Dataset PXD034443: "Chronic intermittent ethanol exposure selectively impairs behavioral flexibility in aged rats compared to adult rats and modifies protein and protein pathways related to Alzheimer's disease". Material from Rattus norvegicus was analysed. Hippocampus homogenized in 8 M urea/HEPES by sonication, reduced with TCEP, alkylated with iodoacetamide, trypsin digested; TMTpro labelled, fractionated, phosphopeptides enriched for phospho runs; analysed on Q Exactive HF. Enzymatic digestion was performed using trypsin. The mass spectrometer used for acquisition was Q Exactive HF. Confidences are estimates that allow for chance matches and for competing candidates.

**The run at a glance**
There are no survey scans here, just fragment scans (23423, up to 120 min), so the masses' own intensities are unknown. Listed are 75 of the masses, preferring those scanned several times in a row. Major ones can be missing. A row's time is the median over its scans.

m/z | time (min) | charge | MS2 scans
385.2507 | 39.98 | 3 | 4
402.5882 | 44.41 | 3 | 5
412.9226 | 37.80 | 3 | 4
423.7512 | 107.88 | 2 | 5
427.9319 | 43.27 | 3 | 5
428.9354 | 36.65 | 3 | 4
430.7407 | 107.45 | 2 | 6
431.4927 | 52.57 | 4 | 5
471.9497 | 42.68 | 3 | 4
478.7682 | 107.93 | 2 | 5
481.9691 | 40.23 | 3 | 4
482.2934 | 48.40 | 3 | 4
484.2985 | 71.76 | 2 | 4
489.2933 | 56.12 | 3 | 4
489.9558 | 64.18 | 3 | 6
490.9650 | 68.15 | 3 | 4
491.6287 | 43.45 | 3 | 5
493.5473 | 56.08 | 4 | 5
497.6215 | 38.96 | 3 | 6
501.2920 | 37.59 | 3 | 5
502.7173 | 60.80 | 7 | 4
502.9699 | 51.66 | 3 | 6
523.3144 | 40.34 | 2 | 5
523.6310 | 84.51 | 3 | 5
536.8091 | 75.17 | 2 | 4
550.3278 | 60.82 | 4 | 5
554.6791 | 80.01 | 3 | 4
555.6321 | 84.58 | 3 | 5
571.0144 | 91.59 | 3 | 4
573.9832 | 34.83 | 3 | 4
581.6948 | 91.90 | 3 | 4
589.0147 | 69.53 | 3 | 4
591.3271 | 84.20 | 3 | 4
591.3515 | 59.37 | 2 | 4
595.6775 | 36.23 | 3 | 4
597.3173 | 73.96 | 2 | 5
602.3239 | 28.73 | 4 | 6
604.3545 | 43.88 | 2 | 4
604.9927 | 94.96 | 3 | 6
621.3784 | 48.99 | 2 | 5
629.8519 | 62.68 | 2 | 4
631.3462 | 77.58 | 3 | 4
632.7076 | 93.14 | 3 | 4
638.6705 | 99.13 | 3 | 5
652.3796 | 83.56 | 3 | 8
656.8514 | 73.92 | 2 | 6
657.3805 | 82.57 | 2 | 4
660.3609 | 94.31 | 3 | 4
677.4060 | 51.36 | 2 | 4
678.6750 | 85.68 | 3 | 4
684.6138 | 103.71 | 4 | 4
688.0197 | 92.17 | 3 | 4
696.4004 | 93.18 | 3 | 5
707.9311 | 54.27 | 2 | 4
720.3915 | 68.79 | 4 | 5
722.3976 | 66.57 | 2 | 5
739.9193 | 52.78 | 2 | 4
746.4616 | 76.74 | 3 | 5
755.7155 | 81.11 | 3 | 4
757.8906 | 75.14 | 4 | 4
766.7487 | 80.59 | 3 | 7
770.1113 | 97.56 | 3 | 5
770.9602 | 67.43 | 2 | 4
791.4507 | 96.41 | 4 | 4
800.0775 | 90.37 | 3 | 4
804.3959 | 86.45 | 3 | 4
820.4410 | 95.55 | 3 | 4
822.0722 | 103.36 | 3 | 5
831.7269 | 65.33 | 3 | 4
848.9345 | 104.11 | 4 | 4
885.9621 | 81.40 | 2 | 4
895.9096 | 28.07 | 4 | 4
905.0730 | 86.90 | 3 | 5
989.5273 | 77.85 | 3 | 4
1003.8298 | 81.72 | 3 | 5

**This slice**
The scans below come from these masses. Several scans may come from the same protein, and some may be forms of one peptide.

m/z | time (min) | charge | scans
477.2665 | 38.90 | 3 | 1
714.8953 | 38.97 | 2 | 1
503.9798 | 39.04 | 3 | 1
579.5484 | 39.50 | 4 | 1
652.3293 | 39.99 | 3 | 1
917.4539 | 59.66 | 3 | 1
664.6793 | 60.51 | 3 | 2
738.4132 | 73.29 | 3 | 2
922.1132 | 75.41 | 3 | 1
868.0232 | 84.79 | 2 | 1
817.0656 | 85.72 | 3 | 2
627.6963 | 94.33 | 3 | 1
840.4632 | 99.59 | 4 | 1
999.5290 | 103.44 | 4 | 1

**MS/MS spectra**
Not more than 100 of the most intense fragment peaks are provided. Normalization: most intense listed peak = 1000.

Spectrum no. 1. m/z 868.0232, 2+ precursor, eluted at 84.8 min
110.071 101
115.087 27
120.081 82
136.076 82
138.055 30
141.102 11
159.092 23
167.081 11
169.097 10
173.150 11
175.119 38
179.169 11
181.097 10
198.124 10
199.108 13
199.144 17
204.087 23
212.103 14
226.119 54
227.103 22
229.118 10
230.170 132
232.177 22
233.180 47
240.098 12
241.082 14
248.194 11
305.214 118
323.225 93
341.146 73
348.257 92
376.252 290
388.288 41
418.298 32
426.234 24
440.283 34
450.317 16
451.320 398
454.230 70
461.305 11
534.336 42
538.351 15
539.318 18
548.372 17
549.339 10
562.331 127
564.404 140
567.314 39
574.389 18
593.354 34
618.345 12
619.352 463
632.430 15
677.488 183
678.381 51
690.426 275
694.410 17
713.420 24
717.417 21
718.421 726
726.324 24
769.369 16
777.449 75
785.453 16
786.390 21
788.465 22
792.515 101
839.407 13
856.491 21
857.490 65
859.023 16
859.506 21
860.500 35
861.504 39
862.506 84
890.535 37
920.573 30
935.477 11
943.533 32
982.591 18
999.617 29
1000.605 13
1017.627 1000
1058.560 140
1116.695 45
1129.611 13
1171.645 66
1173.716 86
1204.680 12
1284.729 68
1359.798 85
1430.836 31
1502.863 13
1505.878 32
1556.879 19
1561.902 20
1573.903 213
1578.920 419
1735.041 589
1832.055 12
Possible identities:
#1 [+304.2071]-AWGVPQDLIK[+304.2071] 99%
Ions assigned: imm(W) at 159.09, int(PQ-CO) at 198.12, int(PQ) at 226.12, int(DL) at 229.12, tag ion at 305.21, int(PQD) at 341.15, a1 at 348.26, b1 at 376.25, y1 at 451.32, int(PQDL) at 454.23, a2 at 534.34, b2 at 562.33, y2 at 564.40, int(PQDLI) at 567.31, b3 at 619.35, y3 at 677.49, a4 at 690.43, b4 at 718.42, y4 at 792.52, parent-H2O++ at 859.02, parent-NH3++ at 859.51, y5 at 920.57, b6 at 943.53, y6-H2O at 999.62, y6-NH3 at 1000.61, y6 at 1017.63, b7 at 1058.56, y7 at 1116.70, b8 at 1171.65, y8 at 1173.72, b9 at 1284.73, y9 at 1359.80, parent at 1735.04

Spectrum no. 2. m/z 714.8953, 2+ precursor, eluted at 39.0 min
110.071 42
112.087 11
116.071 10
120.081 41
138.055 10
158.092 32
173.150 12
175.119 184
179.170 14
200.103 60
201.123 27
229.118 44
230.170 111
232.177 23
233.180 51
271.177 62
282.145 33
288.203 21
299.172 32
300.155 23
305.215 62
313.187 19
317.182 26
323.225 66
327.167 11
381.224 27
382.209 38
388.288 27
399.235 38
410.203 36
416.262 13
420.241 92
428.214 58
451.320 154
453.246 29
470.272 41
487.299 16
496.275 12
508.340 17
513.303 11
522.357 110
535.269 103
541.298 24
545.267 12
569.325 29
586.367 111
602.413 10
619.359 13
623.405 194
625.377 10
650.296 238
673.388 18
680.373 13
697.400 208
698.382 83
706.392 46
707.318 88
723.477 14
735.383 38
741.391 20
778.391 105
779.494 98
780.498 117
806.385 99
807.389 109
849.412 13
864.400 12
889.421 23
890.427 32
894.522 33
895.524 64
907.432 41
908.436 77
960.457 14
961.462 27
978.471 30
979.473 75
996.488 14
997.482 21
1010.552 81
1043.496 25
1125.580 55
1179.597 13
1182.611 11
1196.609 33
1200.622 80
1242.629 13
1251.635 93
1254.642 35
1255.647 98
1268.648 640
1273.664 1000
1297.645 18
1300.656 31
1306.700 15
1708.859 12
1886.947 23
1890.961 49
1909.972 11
Possible identities:
#1 [+304.2071]-DDDGVTAK[+304.2071] 99%
Ions assigned: tag ion at 305.22, b1 at 420.24, y1 at 451.32, y7-H2O++ at 496.28, y2 at 522.36, b2 at 535.27, y3 at 623.41, b3 at 650.30, b4 at 707.32, a5 at 778.39, y5 at 779.49, b5 at 806.39, b6-H2O at 889.42, y6 at 894.52, b6 at 907.43, b7-H2O at 960.46, b7 at 978.47

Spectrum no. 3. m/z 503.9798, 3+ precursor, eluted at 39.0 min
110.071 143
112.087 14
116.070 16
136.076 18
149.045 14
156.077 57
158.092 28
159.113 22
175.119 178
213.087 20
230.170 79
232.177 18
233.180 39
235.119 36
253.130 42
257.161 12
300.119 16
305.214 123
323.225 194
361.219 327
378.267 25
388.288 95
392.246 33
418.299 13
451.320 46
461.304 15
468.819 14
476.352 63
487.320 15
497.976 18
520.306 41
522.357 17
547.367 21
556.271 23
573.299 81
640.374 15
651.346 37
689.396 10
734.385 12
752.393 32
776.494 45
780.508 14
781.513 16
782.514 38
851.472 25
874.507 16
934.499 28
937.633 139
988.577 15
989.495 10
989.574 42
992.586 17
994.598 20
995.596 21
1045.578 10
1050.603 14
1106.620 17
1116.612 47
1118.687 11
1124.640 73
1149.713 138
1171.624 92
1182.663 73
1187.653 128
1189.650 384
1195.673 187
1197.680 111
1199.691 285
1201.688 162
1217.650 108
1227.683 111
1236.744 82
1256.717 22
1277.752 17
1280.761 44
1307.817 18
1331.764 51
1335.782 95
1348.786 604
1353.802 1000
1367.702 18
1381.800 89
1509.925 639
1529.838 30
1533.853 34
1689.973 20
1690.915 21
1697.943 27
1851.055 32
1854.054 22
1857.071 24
Possible identities:
#1 [+304.2071]-SLK[+304.2071]PDSVR 95%
Ions assigned: imm(R-NH3) at 112.09, y1-NH3 at 158.09, y1 at 175.12, y2-NH3 at 257.16, tag ion at 305.21, y3 at 361.22, b1 at 392.25, b2-H2O at 487.32, parent-H2O+++ at 497.98, y5-NH3 at 556.27, y5 at 573.30, b3 at 937.63, y6-NH3 at 988.58, y7 at 1118.69, b5 at 1149.71, b6 at 1236.74, parent at 1509.93

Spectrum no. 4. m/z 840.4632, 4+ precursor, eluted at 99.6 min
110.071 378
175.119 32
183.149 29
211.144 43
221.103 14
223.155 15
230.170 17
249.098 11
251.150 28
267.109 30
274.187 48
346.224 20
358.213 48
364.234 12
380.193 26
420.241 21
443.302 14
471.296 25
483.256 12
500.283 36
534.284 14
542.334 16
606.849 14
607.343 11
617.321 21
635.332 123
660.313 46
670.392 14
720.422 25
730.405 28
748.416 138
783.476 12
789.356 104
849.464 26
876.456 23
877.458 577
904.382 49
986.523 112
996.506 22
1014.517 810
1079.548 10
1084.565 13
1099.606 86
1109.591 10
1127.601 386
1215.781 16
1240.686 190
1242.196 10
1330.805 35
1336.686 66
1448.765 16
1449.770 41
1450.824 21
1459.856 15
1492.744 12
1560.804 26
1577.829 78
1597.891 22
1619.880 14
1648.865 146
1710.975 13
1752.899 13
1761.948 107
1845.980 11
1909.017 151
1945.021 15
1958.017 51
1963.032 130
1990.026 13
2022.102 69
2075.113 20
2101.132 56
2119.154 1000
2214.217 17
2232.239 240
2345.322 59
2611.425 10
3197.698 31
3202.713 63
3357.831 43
Possible identities:
#1 [+304.2071]-DNTIEHLLPLFLAQLK[+304.2071]DEC[+57.0215]PEVR 99%
Ions assigned: imm(H) at 110.07, y1 at 175.12, int(LP-CO) at 183.15, int(LP) at 211.14, int(HL-CO) at 223.16, int(EH-H2O) at 249.10, int(HL) at 251.15, int(EH) at 267.11, y2 at 274.19, int(PLF) at 358.21, int(HLL) at 364.23, int(IEH) at 380.19, b1 at 420.24, int(LPLF) at 471.30, y4-NH3 at 483.26, y4 at 500.28, b2 at 534.28, int(PLFLA) at 542.33, a3 at 607.34, b3-H2O at 617.32, b3 at 635.33, y5 at 660.31, int(PLFLAQ) at 670.39, a4 at 720.42, b4-H2O at 730.41, b4 at 748.42, y6 at 789.36, a5 at 849.46, b5 at 877.46, y7 at 904.38, a6 at 986.52, b6-H2O at 996.51, b6 at 1014.52, a7 at 1099.61, b7-H2O at 1109.59, b7 at 1127.60, b8 at 1240.69, y8 at 1336.69, y9 at 1449.77, b10 at 1450.82, y10-NH3 at 1560.80, y10 at 1577.83, b11 at 1597.89, y11 at 1648.87, b12 at 1710.98, y12 at 1761.95, y13 at 1909.02, y14 at 2022.10, y15-H2O at 2101.13, y15 at 2119.15, y16-H2O at 2214.22, y16 at 2232.24, y17 at 2345.32, y19 at 2611.43

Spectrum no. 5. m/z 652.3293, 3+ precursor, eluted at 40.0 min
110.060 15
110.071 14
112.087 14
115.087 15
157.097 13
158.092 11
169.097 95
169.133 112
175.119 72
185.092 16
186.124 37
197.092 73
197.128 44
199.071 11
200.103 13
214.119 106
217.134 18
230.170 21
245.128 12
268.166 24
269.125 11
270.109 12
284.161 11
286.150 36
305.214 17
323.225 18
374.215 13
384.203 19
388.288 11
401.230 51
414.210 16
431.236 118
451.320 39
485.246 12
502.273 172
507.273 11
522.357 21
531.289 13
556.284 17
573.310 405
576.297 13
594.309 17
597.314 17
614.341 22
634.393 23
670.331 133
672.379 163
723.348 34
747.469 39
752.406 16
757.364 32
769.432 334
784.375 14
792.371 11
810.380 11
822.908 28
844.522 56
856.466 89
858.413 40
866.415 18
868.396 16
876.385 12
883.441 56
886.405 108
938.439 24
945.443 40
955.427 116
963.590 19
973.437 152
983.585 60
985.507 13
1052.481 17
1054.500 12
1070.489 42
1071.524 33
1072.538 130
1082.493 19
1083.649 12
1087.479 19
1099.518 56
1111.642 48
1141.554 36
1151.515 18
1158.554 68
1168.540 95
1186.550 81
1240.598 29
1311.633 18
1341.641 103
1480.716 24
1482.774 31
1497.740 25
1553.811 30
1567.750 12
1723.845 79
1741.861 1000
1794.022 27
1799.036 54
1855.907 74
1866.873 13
Possible identities:
#1 VNPFRPGDSESPVAAGAQR 99%
Ions assigned: imm(R-NH3) at 112.09, int(SP-CO) at 157.10, y1-NH3 at 158.09, int(PV-CO) at 169.13, y1 at 175.12, int(SP) at 185.09, a2 at 186.12, b2-NH3 at 197.09, int(PV) at 197.13, int(AQ) at 200.10, b2 at 214.12, int(PF-CO) at 217.13, int(PF) at 245.13, int(PVA) at 268.17, int(PGD) at 270.11, int(SPV) at 284.16, y2-NH3 at 286.15, y3 at 374.22, int(PFR) at 401.23, y4-NH3 at 414.21, y4 at 431.24, y5-NH3 at 485.25, y5 at 502.27, y6-NH3 at 556.28, y6 at 573.31, b5-NH3 at 597.31, b5 at 614.34, int(PFRPGD) at 670.33, y7 at 672.38, y8-NH3 at 752.41, y8 at 769.43, y16++ at 822.91, y9 at 856.47, b8-NH3 at 866.42, b8 at 883.44, y10 at 985.51, a10 at 1071.52, y11 at 1072.54, b10-NH3 at 1082.49, b10 at 1099.52, a11 at 1158.55, b11-H2O at 1168.54, b11 at 1186.55, y14 at 1341.64, y15-NH3 at 1480.72, y15 at 1497.74, y17-H2O at 1723.85, y17 at 1741.86, y18 at 1855.91

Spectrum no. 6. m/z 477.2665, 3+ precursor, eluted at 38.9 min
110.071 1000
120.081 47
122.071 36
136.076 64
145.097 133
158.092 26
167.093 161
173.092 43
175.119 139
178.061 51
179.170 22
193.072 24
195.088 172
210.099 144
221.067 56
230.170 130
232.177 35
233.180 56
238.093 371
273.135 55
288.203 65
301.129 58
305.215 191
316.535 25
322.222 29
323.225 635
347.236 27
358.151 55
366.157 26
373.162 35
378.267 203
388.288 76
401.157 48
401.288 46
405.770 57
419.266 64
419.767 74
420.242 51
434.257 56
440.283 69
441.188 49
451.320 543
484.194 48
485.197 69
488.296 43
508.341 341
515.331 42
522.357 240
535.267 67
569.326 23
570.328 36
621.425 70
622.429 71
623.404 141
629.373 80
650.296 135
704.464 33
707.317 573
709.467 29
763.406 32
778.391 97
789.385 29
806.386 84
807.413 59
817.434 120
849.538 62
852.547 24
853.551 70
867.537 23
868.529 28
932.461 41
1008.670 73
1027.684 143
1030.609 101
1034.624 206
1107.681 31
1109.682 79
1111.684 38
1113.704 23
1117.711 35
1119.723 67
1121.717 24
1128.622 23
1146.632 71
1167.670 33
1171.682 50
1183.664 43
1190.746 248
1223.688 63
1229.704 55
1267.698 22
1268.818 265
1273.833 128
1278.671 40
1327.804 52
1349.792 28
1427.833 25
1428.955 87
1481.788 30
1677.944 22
Possible identities:
#1 [+304.2071]-DDDGVTAK[+304.2071] as its M+1 isotope 99%
Ions assigned: tag ion at 305.22, b1 at 420.24, y1 at 451.32, y2 at 522.36, b2 at 535.27, y3 at 623.40, b3 at 650.30, y4-H2O at 704.46, b4 at 707.32, a5 at 778.39, b5 at 806.39

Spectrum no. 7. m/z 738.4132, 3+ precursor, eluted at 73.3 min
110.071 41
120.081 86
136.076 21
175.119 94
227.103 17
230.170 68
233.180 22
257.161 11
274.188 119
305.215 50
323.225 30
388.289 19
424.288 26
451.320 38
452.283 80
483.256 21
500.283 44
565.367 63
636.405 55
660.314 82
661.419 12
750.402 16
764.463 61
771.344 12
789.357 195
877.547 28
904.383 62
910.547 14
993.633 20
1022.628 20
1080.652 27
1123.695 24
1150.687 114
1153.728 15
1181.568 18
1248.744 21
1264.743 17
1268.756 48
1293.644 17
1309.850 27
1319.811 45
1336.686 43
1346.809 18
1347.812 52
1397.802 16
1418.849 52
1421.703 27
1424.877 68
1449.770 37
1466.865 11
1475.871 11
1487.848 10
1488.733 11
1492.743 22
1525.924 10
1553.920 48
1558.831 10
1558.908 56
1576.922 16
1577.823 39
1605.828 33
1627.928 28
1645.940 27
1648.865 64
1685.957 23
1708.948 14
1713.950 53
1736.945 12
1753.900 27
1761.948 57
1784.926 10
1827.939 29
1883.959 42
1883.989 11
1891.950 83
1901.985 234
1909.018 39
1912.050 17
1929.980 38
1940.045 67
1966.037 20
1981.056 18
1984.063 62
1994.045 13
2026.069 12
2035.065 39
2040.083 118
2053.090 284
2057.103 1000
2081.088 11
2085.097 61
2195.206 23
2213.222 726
Compared with scan 4, the neutral mass is about 1145.61 Da lighter. The peaks in common include that scan's y5, y6, y7, y8, y9, y10, y11 and y12. Moved by the same mass: scan 4's b11 to 452.28 (b1 here), b12 to 565.37 (b2 here).
Possible identities:
#1 [+304.2071]-FLAQLK[+304.2071]DEC[+57.0215]PEVR 99%
Ions assigned: imm(F) at 120.08, y1 at 175.12, y2-NH3 at 257.16, y2 at 274.19, tag ion at 305.22, a1 at 424.29, b1 at 452.28, y4-NH3 at 483.26, y4 at 500.28, b2 at 565.37, b3 at 636.41, y5 at 660.31, int(LK[+304.2071]D) at 661.42, b4 at 764.46, y6-H2O at 771.34, y6 at 789.36, b5 at 877.55, y7 at 904.38, b6 at 1309.85, y8 at 1336.69, b7 at 1424.88, y9 at 1449.77, a8 at 1525.92, b8 at 1553.92, y10 at 1577.82, y11 at 1648.87, a9 at 1685.96, b9 at 1713.95, y12 at 1761.95, a11 at 1912.05, b11 at 1940.05, parent at 2213.22

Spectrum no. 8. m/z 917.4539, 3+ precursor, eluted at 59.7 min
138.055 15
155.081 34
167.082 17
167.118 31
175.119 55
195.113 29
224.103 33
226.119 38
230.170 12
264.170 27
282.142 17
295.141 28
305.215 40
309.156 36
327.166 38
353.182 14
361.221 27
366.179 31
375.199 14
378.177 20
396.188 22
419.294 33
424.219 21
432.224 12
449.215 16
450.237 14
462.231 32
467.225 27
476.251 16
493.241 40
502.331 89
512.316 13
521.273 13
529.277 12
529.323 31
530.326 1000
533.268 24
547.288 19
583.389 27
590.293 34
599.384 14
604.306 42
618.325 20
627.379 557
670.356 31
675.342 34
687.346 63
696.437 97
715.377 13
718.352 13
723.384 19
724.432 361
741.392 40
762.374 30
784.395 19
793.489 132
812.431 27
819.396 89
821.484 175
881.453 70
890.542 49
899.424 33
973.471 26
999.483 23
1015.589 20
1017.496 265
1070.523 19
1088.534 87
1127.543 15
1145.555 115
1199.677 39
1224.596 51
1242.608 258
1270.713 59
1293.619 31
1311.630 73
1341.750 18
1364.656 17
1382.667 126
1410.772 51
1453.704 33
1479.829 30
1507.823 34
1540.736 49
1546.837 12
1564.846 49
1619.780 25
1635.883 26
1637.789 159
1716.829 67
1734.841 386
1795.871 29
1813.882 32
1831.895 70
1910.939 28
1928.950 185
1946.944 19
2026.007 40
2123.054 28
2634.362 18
Possible identities: unassigned

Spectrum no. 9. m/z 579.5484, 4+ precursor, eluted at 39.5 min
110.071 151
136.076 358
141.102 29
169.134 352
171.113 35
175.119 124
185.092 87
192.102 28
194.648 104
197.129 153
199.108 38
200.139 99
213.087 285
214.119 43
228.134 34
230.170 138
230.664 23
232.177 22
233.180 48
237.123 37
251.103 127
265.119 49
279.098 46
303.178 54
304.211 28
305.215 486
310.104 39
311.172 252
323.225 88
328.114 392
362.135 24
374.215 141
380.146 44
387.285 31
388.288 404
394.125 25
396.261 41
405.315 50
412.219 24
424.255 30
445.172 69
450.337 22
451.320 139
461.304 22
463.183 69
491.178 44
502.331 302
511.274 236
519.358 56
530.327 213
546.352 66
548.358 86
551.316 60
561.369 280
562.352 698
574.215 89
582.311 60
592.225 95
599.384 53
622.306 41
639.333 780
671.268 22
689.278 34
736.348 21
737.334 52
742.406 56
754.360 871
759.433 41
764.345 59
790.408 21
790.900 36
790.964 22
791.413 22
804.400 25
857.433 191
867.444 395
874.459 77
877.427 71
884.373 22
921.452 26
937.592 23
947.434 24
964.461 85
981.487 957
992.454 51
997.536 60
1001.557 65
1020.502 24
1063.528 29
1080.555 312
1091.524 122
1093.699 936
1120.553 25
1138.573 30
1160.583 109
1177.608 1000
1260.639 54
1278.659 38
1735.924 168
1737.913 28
Possible identities:
#1 [+304.2071]-KNPDDYTPVNIDGAHAQR 98%
Ions assigned: imm(H) at 110.07, imm(Y) at 136.08, int(PV-CO) at 169.13, int(TP-CO) at 171.11, y1 at 175.12, int(PD-CO) at 185.09, int(PV) at 197.13, int(TP) at 199.11, int(NI-CO) at 200.14, int(PD) at 213.09, int(VN) at 214.12, int(NI) at 228.13, int(YT-CO) at 237.12, int(DY-CO) at 251.10, int(YT) at 265.12, int(DY) at 279.10, y2 at 303.18, tag ion at 305.22, int(PVN) at 311.17, int(PDD) at 328.11, int(DYT-H2O) at 362.14, y3 at 374.22, int(DYT) at 380.15, int(DDY) at 394.13, a1 at 405.32, int(TPVN) at 412.22, int(PVNI) at 424.26, int(PDDY) at 491.18, y4 at 511.27, a2 at 519.36, b2-NH3 at 530.33, y5 at 582.31, int(PDDYT) at 592.23, y6-NH3 at 622.31, y6 at 639.33, int(PDDYTP) at 689.28, y7-H2O at 736.35, y7-NH3 at 737.33, b4-NH3 at 742.41, y7 at 754.36, b4 at 759.43, b5-NH3 at 857.43, y8 at 867.44, b5 at 874.46, y9-NH3 at 964.46, y9 at 981.49, b6-NH3 at 1020.50, y10-NH3 at 1063.53, y10 at 1080.56, b7-H2O at 1120.55, b7 at 1138.57, y11-NH3 at 1160.58, y11 at 1177.61, y12-H2O at 1260.64, y12 at 1278.66

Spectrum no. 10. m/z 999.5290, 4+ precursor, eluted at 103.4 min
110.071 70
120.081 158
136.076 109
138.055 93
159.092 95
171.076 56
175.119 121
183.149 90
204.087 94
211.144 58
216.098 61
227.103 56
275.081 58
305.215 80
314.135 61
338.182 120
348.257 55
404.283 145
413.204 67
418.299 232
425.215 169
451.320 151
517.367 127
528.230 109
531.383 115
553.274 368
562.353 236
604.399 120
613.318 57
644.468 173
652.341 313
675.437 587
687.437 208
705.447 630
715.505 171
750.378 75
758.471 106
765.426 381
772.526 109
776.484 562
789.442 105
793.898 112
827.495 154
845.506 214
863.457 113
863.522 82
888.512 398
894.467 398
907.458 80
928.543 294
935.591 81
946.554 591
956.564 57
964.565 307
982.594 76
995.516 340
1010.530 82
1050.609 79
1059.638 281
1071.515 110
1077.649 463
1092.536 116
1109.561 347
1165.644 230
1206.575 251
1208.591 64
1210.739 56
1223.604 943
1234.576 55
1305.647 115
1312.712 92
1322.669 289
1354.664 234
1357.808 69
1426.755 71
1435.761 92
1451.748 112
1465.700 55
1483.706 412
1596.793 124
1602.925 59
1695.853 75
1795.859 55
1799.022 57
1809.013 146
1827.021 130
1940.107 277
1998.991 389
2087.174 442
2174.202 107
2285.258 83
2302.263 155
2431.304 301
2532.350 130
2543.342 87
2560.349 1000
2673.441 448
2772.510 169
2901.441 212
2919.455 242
Possible identities:
#1 [+304.2071]-LSGLTSTLPDTVLSHLFSQEELVNNTELVQSYR 99%
Ions assigned: imm(H) at 110.07, imm(F) at 120.08, imm(Y) at 136.08, y1 at 175.12, int(LP-CO) at 183.15, int(LP) at 211.14, int(SQ) at 216.10, tag ion at 305.22, int(PDT) at 314.14, y2 at 338.18, int(PDTV) at 413.20, b1 at 418.30, y3 at 425.22, y4 at 553.27, b3 at 562.35, int(PDTVLS) at 613.32, y5 at 652.34, b4 at 675.44, b5-H2O at 758.47, y6 at 765.43, b5 at 776.48, b6-H2O at 845.51, b6 at 863.52, y7 at 894.47, b7-H2O at 946.55, b7 at 964.57, y8 at 995.52, b8-H2O at 1059.64, b8 at 1077.65, y9-NH3 at 1092.54, y9 at 1109.56, y10-NH3 at 1206.58, y10 at 1223.60, y11-NH3 at 1305.65, y11 at 1322.67, y12 at 1435.76, b13 at 1602.93, a15 at 1799.02, b15-H2O at 1809.01, b15 at 1827.02, b16 at 1940.11, b17 at 2087.17, b18 at 2174.20, b19 at 2302.26, b20 at 2431.30, a21 at 2532.35, b21-NH3 at 2543.34, b21 at 2560.35, b22 at 2673.44, b23 at 2772.51, y25-NH3 at 2901.44

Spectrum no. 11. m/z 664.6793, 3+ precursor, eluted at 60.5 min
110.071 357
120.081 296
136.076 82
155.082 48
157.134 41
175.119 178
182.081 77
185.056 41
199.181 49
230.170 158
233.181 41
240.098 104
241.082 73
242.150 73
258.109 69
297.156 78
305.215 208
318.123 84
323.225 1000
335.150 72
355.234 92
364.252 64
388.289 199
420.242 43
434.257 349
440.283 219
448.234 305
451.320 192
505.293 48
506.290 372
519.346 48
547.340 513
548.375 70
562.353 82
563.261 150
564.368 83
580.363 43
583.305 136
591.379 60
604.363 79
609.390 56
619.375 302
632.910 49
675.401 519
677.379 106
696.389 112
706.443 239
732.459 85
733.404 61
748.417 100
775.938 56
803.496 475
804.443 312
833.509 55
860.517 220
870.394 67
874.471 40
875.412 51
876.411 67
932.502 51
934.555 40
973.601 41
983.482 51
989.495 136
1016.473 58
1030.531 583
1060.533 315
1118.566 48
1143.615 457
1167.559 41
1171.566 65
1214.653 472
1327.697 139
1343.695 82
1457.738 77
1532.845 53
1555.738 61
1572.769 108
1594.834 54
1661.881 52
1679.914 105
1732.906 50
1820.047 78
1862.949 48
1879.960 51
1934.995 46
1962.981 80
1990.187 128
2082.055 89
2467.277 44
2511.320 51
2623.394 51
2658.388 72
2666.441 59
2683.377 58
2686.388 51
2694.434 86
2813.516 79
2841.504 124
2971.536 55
Possible identities:
#1 [+304.2071]-ELQEQADK[+304.2071]EMY 99%
Ions assigned: imm(Y) at 136.08, y1 at 182.08, tag ion at 305.22, b1 at 434.26, a2 at 519.35, b2 at 547.34, int(ADK[+304.2071]) at 619.38, b3 at 675.40, int(DK[+304.2071]E) at 677.38, int(ADK[+304.2071]E) at 748.42, b8++ at 775.94, b4 at 804.44, y4 at 874.47, b5 at 932.50, y5 at 989.50, y6 at 1060.53, b7 at 1118.57, y7-NH3 at 1171.57, b8-H2O at 1532.85, b9 at 1679.91

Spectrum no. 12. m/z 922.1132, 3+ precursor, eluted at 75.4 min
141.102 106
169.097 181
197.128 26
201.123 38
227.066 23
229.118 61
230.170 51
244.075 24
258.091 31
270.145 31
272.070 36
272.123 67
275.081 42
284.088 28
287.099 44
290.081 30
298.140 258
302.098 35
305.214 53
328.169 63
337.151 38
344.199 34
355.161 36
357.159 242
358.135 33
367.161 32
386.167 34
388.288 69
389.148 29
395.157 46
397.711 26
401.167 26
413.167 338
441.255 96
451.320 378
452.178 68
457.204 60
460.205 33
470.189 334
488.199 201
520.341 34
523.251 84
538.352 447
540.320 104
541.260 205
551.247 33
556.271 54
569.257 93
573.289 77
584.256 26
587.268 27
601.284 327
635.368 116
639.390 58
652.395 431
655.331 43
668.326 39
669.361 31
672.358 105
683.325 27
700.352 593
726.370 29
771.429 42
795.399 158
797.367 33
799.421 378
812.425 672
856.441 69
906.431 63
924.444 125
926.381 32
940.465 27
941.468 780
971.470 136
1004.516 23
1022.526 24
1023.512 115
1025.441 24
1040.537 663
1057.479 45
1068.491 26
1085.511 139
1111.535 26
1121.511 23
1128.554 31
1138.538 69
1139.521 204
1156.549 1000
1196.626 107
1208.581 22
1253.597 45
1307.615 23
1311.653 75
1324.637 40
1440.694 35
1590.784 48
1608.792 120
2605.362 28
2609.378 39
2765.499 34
Possible identities:
#1 C[+57.0215]PVMLVVGDNAPAEDGVVEC[+57.0215]NSK[+304.2071] 99%
Ions assigned: int(AP-CO) at 141.10, int(AP) at 169.10, int(PV) at 197.13, int(VE-CO) at 201.12, int(VE) at 229.12, b2 at 258.09, int(EC[+57.0215]-H2O) at 272.07, int(VGD) at 272.12, int(C[+57.0215]N) at 275.08, int(EDG-H2O) at 284.09, int(GDN) at 287.10, int(EC[+57.0215]) at 290.08, int(PAE) at 298.14, int(EDG) at 302.10, tag ion at 305.21, int(PVM) at 328.17, int(VML) at 344.20, b3 at 357.16, int(GDNA) at 358.14, int(VGDN) at 386.17, int(VEC[+57.0215]) at 389.15, y4-H2O++ at 397.71, int(EDGV) at 401.17, int(PAED) at 413.17, int(PVML) at 441.26, y1 at 451.32, a4 at 460.21, b4-H2O at 470.19, b4 at 488.20, y2-H2O at 520.34, y2 at 538.35, int(PVMLV) at 540.32, int(PAEDGV) at 569.26, a5 at 573.29, b5 at 601.28, y3-NH3 at 635.37, int(PVMLVV) at 639.39, y3 at 652.40, a6 at 672.36, b6 at 700.35, a7 at 771.43, y4-NH3 at 795.40, b7 at 799.42, y4 at 812.43, b8 at 856.44, y5-NH3 at 924.44, y5 at 941.47, b9 at 971.47, y6-H2O at 1022.53, y6-NH3 at 1023.51, y6 at 1040.54, b10-NH3 at 1068.49, b10 at 1085.51, a11 at 1128.55, b11-H2O at 1138.54, b11-NH3 at 1139.52, b11 at 1156.55, y8 at 1196.63, b12 at 1253.60, b13-NH3 at 1307.62, y9 at 1311.65, b13 at 1324.64, y10 at 1440.69, y12-H2O at 1590.78, y12 at 1608.79

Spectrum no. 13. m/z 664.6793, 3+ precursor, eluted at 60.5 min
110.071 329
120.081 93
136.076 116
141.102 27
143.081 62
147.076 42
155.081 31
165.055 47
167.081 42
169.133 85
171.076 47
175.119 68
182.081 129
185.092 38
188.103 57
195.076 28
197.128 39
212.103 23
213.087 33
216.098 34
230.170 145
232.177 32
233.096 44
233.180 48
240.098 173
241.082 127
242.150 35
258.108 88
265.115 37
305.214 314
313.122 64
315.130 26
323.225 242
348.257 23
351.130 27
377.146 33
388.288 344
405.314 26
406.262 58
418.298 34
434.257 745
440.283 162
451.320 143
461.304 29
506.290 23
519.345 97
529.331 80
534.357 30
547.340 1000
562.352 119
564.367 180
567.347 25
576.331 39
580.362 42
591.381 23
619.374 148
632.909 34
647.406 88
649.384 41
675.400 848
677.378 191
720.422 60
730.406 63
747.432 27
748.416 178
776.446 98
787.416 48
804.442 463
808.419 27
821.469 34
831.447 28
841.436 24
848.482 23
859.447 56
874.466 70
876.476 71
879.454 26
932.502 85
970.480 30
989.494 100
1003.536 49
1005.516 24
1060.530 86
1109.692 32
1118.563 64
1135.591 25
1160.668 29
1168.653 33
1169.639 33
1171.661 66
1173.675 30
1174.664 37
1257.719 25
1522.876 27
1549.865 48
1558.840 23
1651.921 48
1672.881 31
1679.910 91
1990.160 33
Same precursor as scan 11 and at about the same time. The peaks in common include that scan's b4, b5, b7, b9, y1, y4, y5 and y6.
Possible identities:
#1 [+304.2071]-ELQEQADK[+304.2071]EMY 99%
Ions assigned: imm(Y) at 136.08, y1 at 182.08, int(QE-H2O) at 240.10, int(LQ) at 242.15, int(QE) at 258.11, tag ion at 305.21, y2 at 313.12, int(QAD) at 315.13, a1 at 406.26, b1 at 434.26, a2 at 519.35, b2-H2O at 529.33, int(K[+304.2071]E-CO) at 534.36, b2 at 547.34, int(K[+304.2071]E) at 562.35, int(ADK[+304.2071]) at 619.37, a3 at 647.41, b3 at 675.40, int(DK[+304.2071]E) at 677.38, int(QADK[+304.2071]) at 747.43, int(ADK[+304.2071]E) at 748.42, a4 at 776.45, b4-NH3 at 787.42, b4 at 804.44, int(DK[+304.2071]EM) at 808.42, b9-H2O++ at 831.45, y4 at 874.47, b5 at 932.50, y5 at 989.49, b6 at 1003.54, y6 at 1060.53, b7 at 1118.56, a9 at 1651.92, b9 at 1679.91

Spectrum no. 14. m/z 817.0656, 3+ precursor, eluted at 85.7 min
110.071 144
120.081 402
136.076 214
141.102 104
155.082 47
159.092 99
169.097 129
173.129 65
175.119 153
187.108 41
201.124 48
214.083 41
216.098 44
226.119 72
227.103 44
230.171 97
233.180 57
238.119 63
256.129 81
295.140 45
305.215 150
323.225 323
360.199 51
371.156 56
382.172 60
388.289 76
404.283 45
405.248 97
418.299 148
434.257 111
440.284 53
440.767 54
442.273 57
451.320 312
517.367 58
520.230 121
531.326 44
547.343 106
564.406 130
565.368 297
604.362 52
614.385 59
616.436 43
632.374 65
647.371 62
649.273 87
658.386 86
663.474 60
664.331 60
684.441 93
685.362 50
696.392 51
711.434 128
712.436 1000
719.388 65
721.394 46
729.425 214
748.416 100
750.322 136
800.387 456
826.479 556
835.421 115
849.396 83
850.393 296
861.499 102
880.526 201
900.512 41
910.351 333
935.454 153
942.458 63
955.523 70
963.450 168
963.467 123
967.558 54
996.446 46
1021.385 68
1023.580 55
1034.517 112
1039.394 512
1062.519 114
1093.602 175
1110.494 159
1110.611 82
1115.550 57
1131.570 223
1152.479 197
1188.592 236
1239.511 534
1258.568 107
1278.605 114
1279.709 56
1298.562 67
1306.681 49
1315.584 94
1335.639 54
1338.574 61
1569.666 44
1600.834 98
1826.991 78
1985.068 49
Possible identities:
#1 [+304.2071]-LFFPASGSVSIEC[+57.0215]TEC[+57.0215]GQR 99%
Ions assigned: imm(F) at 120.08, y1 at 175.12, int(ASG) at 216.10, int(PAS-H2O) at 238.12, int(PAS) at 256.13, tag ion at 305.22, y3 at 360.20, b1 at 418.30, y4 at 520.23, b2 at 565.37, y5 at 649.27, a3 at 684.44, b3 at 712.44, y6 at 750.32, b5 at 880.53, y7 at 910.35, b6 at 967.56, y8-H2O at 1021.39, y8 at 1039.39, b8-H2O at 1093.60, y9 at 1152.48, y10 at 1239.51, b10-H2O at 1279.71, y11 at 1338.57, y14 at 1569.67

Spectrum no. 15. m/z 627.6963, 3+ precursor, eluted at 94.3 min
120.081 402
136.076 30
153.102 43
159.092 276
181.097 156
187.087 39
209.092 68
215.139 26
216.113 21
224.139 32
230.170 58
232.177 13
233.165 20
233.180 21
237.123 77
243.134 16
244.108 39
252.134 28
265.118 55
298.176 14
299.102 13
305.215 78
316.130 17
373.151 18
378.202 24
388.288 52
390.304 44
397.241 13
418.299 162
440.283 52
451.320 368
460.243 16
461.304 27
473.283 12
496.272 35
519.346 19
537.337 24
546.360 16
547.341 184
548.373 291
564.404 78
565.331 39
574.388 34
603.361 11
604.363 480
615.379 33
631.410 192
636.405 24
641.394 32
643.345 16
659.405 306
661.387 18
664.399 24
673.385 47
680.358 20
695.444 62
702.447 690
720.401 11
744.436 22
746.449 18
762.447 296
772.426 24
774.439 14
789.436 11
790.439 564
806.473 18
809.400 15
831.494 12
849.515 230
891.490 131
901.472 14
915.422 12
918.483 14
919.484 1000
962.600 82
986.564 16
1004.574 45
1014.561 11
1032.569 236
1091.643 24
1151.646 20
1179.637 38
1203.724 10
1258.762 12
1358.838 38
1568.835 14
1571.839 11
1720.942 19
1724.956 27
Possible identities:
#1 [+304.2071]-LEGWELFAT[-18.0106]PK[+304.2071] 90%
Ions assigned: imm(F) at 120.08, int(T[-18.0106]P-CO) at 153.10, imm(W) at 159.09, int(T[-18.0106]P) at 181.10, int(EL-CO) at 215.14, int(GW-CO) at 216.11, int(EL) at 243.13, int(GW) at 244.11, int(AT[-18.0106]P) at 252.13, tag ion at 305.22, int(WE) at 316.13, int(EGW) at 373.15, a1 at 390.30, b1 at 418.30, y1 at 451.32, a2 at 519.35, b2 at 547.34, y2 at 548.37, b3 at 604.36, y3 at 631.41, y4 at 702.45, a4 at 762.45, b4-H2O at 772.43, b4 at 790.44, y5 at 849.52, a5 at 891.49, b5-H2O at 901.47, b5 at 919.48, y6 at 962.60, a6 at 1004.57, b6-H2O at 1014.56, b6 at 1032.57, y7 at 1091.64, a7 at 1151.65, b7 at 1179.64

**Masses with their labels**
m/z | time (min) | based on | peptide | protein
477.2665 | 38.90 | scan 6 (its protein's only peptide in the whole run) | [+304.2071]-DDDGVTAK[+304.2071] as its M+1 isotope | Git1 (rests on one peptide)
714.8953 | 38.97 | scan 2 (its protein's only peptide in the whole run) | [+304.2071]-DDDGVTAK[+304.2071] | Git1 (rests on one peptide)
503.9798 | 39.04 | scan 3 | [+304.2071]-SLK[+304.2071]PDSVR | Akr7a2
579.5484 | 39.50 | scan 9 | [+304.2071]-KNPDDYTPVNIDGAHAQR | Vcpip1
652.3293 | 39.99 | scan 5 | VNPFRPGDSESPVAAGAQR | Zyx
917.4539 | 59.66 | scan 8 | unknown | -
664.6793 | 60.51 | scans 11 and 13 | [+304.2071]-ELQEQADK[+304.2071]EMY | Vcpip1
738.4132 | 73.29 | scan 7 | [+304.2071]-FLAQLK[+304.2071]DEC[+57.0215]PEVR | Ppp2r1a
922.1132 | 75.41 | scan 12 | C[+57.0215]PVMLVVGDNAPAEDGVVEC[+57.0215]NSK[+304.2071] | Ndrg4
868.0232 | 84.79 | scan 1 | [+304.2071]-AWGVPQDLIK[+304.2071] | Vcpip1
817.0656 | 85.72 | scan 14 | [+304.2071]-LFFPASGSVSIEC[+57.0215]TEC[+57.0215]GQR | Vcpip1
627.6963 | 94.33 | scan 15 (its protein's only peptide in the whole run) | [+304.2071]-LEGWELFAT[-18.0106]PK[+304.2071] | Ndufa11 (rests on one peptide)
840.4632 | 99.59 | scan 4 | [+304.2071]-DNTIEHLLPLFLAQLK[+304.2071]DEC[+57.0215]PEVR | Ppp2r1a
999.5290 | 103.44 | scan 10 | [+304.2071]-LSGLTSTLPDTVLSHLFSQEELVNNTELVQSYR | Ndrg4

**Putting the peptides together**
- Scans 1, 9, 11, 13 and 14: 4 peptides of Deubiquitinating protein VCPIP1 (Vcpip1, Q8CF97). These scans cover residues 57-75, 376-385, 657-674 and 883-893 of its 1221 residues.
- Scans 4 and 7: 2 peptides of Protein phosphatase 2 scaffold subunit A alpha (Ppp2r1a, A0ABK0M661). These scans cover residues 359-381 of its 593 residues.
- Scans 10 and 12: 2 peptides of Protein NDRG4 (Ndrg4, Q9Z2L9). These scans cover residues 154-186 and 227-249 of its 352 residues.